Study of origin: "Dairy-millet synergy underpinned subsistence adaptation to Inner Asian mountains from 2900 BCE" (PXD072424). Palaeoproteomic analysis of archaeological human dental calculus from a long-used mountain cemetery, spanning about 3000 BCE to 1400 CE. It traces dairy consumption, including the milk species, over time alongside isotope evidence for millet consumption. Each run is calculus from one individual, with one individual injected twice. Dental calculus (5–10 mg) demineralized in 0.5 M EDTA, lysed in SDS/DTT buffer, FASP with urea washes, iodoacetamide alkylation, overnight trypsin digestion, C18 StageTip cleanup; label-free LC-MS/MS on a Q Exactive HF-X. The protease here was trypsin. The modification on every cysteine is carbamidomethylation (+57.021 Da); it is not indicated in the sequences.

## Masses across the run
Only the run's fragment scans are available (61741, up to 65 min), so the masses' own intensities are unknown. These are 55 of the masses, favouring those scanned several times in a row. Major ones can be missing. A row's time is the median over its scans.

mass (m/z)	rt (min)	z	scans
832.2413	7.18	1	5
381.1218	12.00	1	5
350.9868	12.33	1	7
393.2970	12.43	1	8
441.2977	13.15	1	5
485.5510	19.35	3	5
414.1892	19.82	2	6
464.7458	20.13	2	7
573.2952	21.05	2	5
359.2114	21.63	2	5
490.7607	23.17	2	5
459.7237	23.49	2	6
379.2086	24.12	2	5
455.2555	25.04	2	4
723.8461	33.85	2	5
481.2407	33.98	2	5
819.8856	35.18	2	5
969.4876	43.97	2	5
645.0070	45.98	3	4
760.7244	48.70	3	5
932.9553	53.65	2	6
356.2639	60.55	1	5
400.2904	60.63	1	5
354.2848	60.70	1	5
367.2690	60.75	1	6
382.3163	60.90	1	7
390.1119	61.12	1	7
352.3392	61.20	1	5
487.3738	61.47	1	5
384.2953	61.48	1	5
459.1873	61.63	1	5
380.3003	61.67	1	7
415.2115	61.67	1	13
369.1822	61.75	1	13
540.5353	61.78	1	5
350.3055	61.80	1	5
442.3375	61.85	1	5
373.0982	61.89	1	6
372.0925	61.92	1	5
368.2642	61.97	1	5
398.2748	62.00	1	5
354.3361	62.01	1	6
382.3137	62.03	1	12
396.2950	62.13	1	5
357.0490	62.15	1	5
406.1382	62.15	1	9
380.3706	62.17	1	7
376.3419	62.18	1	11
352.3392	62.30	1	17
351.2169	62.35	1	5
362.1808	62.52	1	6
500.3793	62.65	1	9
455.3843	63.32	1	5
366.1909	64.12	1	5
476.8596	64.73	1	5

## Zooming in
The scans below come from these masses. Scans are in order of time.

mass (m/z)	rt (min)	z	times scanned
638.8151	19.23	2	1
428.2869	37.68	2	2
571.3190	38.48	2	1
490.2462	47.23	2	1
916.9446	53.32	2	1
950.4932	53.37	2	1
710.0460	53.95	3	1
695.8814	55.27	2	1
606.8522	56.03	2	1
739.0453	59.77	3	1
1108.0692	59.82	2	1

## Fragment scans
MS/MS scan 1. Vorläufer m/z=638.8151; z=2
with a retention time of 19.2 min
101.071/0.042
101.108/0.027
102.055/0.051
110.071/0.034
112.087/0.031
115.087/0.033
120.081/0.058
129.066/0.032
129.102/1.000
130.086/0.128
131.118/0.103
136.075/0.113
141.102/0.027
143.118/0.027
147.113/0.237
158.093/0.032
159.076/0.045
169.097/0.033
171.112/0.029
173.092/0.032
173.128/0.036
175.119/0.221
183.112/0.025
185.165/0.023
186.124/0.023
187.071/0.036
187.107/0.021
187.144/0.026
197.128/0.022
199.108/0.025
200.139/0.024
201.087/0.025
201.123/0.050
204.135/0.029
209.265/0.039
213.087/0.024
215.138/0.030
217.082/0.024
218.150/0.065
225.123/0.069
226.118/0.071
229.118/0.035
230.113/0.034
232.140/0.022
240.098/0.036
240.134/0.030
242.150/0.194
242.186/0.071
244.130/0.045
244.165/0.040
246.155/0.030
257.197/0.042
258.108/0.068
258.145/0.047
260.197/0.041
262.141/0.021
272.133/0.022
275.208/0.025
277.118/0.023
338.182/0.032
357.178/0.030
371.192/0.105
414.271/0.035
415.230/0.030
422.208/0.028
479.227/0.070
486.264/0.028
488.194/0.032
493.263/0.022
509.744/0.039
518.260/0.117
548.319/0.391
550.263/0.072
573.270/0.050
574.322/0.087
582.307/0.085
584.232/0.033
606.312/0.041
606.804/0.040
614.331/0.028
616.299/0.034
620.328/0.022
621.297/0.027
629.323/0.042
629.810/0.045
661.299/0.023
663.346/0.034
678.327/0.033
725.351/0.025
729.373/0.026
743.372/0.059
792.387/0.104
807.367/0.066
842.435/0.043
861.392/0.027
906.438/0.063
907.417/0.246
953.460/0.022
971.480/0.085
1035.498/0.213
Interpretation: IQEVEQAGGM(+15.99)AK (confidence 99%)
Matched peaks: Imm-Q 101.071; Imm-K 101.108; Imm-E 102.055; y1-H2O 129.102; y1-NH3 130.086; y1 147.113; y2-H2O 200.139; y2-NH3 201.123; y2 218.150; b2-NH3 225.123; b2 242.150; int(QEV) 357.178; b3 371.192; y5-CH4SO 415.230; y4 422.208; y5 479.227; y6-CH4SO 486.264; y6 550.263; y11-H2O++ 573.270; p-H2O++ 629.810; y7-NH3 661.299; y7 678.327; y8-CH4SO 743.372; y8 807.367; y9-CH4SO 842.435; y9 906.438; y10-CH4SO 971.480

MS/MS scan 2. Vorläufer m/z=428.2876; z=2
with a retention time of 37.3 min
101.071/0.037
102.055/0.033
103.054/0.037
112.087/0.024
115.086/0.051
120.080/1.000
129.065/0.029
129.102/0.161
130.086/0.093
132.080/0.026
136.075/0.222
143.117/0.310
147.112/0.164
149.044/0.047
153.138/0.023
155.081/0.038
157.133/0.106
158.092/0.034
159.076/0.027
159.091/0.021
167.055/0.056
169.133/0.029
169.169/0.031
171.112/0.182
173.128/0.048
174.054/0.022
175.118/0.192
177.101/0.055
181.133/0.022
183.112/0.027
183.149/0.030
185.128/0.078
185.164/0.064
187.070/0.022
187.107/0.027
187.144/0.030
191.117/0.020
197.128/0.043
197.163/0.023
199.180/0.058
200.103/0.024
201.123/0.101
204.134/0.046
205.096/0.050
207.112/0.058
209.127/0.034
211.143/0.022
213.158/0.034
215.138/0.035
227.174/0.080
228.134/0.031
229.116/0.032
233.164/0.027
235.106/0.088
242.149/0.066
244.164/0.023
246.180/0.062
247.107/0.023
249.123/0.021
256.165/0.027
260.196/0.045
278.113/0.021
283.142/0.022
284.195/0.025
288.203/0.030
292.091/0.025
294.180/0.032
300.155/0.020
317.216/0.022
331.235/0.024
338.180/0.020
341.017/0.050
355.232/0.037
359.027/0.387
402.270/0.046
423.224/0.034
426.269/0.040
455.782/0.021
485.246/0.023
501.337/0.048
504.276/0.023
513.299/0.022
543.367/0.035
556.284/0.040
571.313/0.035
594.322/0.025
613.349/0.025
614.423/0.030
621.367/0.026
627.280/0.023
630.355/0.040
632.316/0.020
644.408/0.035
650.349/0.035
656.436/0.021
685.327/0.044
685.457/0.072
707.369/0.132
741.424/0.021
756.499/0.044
Interpretation: VAALVAALK (confidence 99%)
Matched peaks: y1-H2O 129.102; y1-NH3 130.086; a2 143.117; y1 147.112; b2 171.112; b3 242.149; y2 260.196; y3 331.235; b4 355.232; y4 402.270; y5 501.337; y6 614.423; y7 685.457; y8 756.499

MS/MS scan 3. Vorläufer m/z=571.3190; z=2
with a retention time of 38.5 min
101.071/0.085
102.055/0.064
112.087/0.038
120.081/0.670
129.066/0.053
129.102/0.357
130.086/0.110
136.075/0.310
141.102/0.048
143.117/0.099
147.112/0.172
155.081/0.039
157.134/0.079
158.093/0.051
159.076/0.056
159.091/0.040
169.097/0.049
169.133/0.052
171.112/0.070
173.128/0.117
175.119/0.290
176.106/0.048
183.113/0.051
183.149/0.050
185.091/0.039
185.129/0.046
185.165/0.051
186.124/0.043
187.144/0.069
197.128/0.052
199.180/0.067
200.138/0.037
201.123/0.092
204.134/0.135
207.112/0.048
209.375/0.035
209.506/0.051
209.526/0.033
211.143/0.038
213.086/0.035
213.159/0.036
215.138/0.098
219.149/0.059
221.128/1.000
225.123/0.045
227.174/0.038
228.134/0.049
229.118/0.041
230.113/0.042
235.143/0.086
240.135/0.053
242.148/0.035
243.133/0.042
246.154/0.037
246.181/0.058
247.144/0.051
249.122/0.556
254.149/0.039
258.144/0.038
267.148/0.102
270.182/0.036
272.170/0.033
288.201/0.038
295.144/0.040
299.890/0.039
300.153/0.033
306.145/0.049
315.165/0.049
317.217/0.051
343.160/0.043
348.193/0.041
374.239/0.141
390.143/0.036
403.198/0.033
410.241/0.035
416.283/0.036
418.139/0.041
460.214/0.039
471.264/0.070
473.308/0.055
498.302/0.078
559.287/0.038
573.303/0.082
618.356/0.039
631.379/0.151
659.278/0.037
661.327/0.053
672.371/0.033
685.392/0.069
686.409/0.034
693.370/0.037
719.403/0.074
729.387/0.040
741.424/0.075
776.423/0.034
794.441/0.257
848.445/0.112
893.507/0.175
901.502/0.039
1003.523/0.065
Interpretation: TFVYGTVGIGK (confidence 99%)
Matched peaks: Imm-F 120.081; y1-H2O 129.102; y1-NH3 130.086; Imm-Y 136.075; int(GI-CO) 143.117; y1 147.112; int(GT) 159.076; int(GI) 171.112; int(TV-CO) 173.128; int(TV-H2O) 183.113; y2-H2O 186.124; int(TV) 201.123; y2 204.134; int(FV-CO) 219.149; a2 221.128; int(GIG) 228.134; int(GTV-H2O) 240.135; int(FV) 247.144; b2 249.122; int(GTV) 258.144; int(VGI) 270.182; int(GTVG) 315.165; y3 317.217; b3 348.193; y4 374.239; y5 473.308; y7 631.379; y8-H2O 776.423; y8 794.441; y9 893.507

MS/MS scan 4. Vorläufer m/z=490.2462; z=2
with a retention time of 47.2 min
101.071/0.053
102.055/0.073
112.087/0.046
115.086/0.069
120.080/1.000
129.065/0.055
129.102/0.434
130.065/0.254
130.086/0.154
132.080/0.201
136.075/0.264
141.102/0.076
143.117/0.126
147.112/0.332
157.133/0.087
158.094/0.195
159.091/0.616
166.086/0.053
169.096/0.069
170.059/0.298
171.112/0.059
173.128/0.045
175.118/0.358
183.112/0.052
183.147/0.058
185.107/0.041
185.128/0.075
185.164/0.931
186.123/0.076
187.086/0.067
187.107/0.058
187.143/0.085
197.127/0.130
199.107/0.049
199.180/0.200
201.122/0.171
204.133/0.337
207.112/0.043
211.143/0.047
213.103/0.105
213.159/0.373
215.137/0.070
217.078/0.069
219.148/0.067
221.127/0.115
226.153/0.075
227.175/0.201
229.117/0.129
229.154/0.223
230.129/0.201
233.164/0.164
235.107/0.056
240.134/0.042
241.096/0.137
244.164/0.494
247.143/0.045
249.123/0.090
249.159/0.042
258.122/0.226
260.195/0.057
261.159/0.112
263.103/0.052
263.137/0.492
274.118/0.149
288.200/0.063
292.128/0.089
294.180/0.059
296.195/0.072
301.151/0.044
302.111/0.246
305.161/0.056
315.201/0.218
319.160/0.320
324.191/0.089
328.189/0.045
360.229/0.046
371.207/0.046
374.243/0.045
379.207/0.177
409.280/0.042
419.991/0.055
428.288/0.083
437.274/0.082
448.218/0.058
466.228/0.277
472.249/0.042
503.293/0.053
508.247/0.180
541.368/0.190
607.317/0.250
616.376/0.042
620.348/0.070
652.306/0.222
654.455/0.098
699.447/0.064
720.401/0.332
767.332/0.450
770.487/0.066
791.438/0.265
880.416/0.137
Interpretation: VLDWFDGK (confidence 99%)
Matched peaks: Imm-F 120.080; y1-H2O 129.102; y1-NH3 130.086; y1 147.112; Imm-W 159.091; a2 185.164; y2-H2O 186.123; y2-NH3 187.107; y2 204.133; b2 213.159; y3-H2O 301.151; y3 319.160; b3 328.189; y4-H2O 448.218; y4 466.228; y5 652.306; y6 767.332; y7 880.416

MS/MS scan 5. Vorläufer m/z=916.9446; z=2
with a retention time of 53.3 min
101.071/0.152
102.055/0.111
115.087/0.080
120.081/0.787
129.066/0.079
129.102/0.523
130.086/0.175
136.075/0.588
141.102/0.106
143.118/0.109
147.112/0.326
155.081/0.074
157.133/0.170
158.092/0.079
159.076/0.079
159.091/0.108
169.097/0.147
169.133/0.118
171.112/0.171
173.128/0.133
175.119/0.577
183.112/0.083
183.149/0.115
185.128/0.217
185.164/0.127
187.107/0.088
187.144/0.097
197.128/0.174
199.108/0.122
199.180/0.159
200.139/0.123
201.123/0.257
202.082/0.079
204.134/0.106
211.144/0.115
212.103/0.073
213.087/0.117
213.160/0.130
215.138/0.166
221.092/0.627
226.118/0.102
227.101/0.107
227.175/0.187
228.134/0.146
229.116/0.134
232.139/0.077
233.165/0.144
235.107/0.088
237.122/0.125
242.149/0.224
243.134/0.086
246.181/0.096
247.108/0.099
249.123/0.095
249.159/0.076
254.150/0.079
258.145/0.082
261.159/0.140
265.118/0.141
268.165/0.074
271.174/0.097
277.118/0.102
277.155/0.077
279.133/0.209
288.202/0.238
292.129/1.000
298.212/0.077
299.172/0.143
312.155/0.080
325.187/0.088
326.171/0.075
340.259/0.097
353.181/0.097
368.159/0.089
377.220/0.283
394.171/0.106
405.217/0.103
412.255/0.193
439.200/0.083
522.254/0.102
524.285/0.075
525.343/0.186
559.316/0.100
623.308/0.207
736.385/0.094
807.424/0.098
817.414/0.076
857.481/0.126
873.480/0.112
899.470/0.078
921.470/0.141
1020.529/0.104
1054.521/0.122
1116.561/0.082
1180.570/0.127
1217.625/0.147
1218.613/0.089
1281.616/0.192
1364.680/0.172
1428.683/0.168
Interpretation: YGALFTCVNALTM(+15.99)EVK (confidence 99%)
Matched peaks: Imm-E 102.055; Imm-F 120.081; y1-H2O 129.102; y1-NH3 130.086; Imm-Y 136.075; y1 147.112; b2 221.092; int(GAL) 242.149; y2 246.181; b3 292.129; int(NAL) 299.172; a4 377.220; b4 405.217; y4 522.254; y5 623.308; y6 736.385; y7 807.424; y8 921.470; y9 1020.529; y10 1180.570; y11 1281.616; y12-CH4SO 1364.680; y12 1428.683

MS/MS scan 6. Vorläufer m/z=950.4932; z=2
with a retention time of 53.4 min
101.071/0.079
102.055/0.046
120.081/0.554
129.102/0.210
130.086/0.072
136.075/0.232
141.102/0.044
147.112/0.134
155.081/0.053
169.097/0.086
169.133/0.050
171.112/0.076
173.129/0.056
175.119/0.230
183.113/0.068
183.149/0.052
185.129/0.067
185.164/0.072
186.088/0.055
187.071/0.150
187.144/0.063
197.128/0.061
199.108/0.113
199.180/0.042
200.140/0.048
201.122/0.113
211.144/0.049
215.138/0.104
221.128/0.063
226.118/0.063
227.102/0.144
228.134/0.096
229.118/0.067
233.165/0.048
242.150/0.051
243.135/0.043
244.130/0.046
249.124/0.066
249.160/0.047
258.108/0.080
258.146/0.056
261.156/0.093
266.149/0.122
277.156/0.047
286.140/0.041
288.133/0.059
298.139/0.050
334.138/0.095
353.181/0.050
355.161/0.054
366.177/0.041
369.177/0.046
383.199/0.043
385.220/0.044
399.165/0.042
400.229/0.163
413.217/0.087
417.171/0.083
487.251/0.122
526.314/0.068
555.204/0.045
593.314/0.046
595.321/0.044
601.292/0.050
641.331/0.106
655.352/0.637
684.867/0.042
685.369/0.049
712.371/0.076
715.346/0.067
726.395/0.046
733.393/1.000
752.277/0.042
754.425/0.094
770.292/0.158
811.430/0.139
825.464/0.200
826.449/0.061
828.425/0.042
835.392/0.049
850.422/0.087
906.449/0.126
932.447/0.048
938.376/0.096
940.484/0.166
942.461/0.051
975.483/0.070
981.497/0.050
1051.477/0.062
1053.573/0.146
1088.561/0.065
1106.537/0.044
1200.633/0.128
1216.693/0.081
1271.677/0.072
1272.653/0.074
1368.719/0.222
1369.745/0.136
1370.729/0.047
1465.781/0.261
Interpretation: EGFTPPAFLDAVPSAPAGR (confidence 90%)
Matched peaks: a1 102.055; Imm-F 120.081; int(PA-CO) 141.102; int(PA) 169.097; int(VP-CO) 169.133; int(AV) 171.112; y1 175.119; b2 187.071; int(VP) 197.128; int(TP) 199.108; int(LD-CO) 201.122; int(FT-CO) 221.128; int(PAG) 226.118; int(LD) 229.118; int(FT) 249.124; int(PPA) 266.149; int(DAV) 286.140; b3 334.138; int(PSAP) 353.181; y4-NH3 383.199; y4 400.229; int(PPAF) 413.217; b4-H2O 417.171; int(PPAFLD) 641.331; y7 655.352; y14++ 684.867; y14++ isotope 685.369; y15++ 733.393; y8 754.425; y9 825.464; y10 940.484; b9-H2O 942.461; y11 1053.573; y12 1200.633; y13 1271.677; y14 1368.719; y15 1465.781

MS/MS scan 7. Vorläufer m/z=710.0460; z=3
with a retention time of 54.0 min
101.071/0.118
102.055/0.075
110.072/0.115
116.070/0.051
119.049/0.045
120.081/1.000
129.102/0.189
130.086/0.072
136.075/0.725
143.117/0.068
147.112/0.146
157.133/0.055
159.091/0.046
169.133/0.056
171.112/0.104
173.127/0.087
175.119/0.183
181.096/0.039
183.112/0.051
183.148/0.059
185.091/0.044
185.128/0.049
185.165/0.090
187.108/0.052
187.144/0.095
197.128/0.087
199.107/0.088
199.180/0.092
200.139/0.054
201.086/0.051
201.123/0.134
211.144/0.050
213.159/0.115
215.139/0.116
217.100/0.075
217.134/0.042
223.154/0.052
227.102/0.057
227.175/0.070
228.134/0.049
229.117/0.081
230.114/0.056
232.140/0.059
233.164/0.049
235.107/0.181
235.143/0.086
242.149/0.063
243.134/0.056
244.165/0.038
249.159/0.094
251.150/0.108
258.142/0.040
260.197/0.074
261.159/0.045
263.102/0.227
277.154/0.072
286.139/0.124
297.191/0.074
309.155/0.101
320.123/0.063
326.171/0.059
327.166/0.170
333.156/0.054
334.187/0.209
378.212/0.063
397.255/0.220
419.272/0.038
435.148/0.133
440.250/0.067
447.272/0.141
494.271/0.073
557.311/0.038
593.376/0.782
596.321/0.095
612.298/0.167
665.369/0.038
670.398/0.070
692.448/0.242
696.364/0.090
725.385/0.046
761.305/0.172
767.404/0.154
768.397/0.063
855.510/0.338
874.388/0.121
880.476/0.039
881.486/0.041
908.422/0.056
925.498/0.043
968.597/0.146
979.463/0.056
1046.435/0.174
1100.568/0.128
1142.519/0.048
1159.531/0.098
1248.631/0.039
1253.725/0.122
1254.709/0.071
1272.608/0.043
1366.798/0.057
Interpretation: GRPVFLVTDDFLATTGVYR picked at isotope +1 (confidence 85%)
Matched peaks: Imm-F 120.081; Imm-Y 136.075; y1 175.119; int(TGV) 258.142; y4 494.271; b5 557.311; b6 670.398; y6 696.364; y7 767.404; y8 880.476; y8 isotope 881.486; b10 1100.568

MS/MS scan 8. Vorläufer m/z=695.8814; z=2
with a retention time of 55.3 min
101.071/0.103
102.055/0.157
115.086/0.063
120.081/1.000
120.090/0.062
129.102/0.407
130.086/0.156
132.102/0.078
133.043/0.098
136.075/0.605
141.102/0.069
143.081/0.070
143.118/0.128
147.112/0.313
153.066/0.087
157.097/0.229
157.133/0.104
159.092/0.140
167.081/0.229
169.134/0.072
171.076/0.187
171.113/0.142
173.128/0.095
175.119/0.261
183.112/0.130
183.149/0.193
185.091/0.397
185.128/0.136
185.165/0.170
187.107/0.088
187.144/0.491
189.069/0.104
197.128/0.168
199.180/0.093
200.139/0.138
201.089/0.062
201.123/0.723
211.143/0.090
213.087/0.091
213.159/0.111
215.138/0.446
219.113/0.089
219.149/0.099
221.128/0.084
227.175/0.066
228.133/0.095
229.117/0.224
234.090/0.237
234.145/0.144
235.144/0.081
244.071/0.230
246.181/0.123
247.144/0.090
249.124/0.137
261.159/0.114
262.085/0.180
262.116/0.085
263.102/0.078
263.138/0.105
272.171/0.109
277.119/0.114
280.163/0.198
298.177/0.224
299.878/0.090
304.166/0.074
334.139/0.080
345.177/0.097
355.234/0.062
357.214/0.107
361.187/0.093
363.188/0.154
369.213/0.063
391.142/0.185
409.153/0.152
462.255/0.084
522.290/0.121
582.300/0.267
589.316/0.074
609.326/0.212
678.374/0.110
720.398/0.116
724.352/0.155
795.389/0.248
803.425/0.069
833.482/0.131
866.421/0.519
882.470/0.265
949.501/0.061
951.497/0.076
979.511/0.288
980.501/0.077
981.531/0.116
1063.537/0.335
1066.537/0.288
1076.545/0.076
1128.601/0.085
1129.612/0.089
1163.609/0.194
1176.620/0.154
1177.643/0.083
Interpretation: TLIDDLSFTLPR (confidence 99%)
Matched peaks: Imm-F 120.081; y1 175.119; a2 187.144; b2-H2O 197.128; b2 215.138; y2 272.171; y6 720.398; y7 833.482; y9 1063.537; y10 1176.620

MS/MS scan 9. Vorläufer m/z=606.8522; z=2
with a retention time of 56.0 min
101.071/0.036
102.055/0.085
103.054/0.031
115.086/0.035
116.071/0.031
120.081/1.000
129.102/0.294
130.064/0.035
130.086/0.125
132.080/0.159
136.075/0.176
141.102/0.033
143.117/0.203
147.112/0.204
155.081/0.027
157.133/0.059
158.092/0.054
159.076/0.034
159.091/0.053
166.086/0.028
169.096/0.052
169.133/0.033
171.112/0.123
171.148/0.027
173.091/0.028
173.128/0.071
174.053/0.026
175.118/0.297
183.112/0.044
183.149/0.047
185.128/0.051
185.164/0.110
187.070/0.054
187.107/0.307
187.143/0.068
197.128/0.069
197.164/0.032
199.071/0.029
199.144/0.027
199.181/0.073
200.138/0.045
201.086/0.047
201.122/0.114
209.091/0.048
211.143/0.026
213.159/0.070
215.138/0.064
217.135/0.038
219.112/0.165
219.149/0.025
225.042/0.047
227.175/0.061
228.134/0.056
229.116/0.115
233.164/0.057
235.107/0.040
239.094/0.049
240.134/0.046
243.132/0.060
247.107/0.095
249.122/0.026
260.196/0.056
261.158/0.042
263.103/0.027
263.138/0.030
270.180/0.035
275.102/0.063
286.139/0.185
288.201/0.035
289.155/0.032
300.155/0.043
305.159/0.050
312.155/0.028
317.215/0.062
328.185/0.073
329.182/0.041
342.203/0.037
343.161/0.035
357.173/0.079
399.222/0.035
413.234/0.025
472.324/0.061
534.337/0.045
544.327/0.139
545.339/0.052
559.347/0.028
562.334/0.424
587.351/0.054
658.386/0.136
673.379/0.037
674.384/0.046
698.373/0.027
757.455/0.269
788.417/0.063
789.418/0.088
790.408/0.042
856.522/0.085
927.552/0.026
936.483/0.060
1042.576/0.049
Interpretation: GIDAVVADLIAR (confidence 99%)
Matched peaks: a2 143.117; y1-NH3 158.092; b2 171.112; y1 175.118; b3 286.139; a4 329.182; b4 357.173; y4 472.324; y5 587.351; y6 658.386; y7 757.455; y8 856.522; y9 927.552

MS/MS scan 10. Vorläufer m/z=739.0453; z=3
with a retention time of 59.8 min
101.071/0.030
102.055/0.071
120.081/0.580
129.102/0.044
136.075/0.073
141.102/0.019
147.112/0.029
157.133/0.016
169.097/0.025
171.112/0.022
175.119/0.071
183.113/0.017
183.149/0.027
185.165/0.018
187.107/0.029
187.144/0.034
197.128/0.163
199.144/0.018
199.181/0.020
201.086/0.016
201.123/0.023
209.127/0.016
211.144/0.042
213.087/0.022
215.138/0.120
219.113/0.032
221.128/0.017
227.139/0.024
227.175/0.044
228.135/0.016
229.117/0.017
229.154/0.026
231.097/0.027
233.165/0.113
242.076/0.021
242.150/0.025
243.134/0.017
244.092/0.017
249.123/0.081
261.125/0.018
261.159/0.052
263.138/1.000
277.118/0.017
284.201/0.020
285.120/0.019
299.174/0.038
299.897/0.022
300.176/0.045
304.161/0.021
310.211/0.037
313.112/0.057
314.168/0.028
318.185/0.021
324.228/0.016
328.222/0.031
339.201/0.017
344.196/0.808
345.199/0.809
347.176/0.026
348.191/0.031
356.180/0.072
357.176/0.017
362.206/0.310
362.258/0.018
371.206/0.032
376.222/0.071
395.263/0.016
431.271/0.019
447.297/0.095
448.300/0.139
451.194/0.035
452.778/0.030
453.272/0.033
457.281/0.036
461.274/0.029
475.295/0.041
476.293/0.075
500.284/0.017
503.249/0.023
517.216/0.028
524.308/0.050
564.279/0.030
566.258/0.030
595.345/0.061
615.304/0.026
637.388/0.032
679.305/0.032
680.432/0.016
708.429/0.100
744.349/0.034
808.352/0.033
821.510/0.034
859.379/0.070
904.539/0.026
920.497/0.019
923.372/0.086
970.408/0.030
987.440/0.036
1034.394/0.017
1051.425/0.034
Interpretation: APLLEAIITELQDEDLM(+15.99)ER (confidence 90%)
Matched peaks: Imm-Q 101.071; Imm-E 102.055; a2 141.102; b2 169.097; y1 175.119; y2 304.161; b4 395.263; y3 451.194; y4-CH4SO 500.284; y8-H2O++ 517.216; b5 524.308; y4 564.279; b6 595.345; y5-CH4SO 615.304; y5 679.305; a7 680.432; b7 708.429; y6-CH4SO 744.349; y6 808.352; b8 821.510; y7-CH4SO 859.379; b9-H2O 904.539; y7 923.372; y8-CH4SO 987.440; y8-NH3 1034.394; y8 1051.425

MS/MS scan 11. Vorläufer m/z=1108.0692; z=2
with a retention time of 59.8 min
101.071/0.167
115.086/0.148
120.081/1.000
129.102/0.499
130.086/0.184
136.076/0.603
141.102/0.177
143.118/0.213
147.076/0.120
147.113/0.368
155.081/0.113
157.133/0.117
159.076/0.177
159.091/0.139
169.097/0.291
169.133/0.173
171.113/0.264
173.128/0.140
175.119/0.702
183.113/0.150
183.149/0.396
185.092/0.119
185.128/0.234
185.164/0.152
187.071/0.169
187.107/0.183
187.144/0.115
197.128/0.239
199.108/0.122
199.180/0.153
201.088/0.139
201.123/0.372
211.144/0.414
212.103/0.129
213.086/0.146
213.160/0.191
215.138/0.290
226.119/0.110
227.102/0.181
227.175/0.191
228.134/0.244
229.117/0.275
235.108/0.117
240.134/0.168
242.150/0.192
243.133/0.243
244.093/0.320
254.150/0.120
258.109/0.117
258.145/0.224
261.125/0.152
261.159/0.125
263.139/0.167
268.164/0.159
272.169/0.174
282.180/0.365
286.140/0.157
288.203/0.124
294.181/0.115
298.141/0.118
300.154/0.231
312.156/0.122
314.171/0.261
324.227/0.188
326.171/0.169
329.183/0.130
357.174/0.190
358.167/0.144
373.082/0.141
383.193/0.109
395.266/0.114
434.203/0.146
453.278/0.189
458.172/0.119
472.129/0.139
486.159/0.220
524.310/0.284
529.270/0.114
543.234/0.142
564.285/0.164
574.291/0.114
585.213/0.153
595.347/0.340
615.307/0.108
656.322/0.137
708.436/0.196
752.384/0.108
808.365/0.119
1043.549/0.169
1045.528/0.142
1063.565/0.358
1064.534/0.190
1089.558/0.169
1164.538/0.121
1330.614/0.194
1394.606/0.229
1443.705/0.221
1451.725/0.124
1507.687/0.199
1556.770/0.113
Same neutral mass as scan 10, in a different charge state and at about the same time. Recurring here: that scan's b2, b4, b5, b6, b7, y1, y4 and y6.
Interpretation: APLLEAIITELQDEDLM(+15.99)ER (confidence 99%)
Matched peaks: Imm-Q 101.071; a2 141.102; b2 169.097; y1 175.119; b3 282.180; b4 395.266; b5 524.310; y4 564.285; b6 595.347; y5-CH4SO 615.307; b7 708.436; y6 808.365; y9 1164.538; y11-CH4SO 1330.614; y11 1394.606; y12-CH4SO 1443.705; y12 1507.687

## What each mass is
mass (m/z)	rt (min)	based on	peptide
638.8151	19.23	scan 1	IQEVEQAGGM(+15.99)AK
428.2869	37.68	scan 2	VAALVAALK
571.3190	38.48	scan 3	TFVYGTVGIGK
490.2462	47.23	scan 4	VLDWFDGK
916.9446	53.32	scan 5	YGALFTCVNALTM(+15.99)EVK
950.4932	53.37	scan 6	EGFTPPAFLDAVPSAPAGR
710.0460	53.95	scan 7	GRPVFLVTDDFLATTGVYR picked at isotope +1
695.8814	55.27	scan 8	TLIDDLSFTLPR
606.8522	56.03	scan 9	GIDAVVADLIAR
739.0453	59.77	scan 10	APLLEAIITELQDEDLM(+15.99)ER
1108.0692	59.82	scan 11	APLLEAIITELQDEDLM(+15.99)ER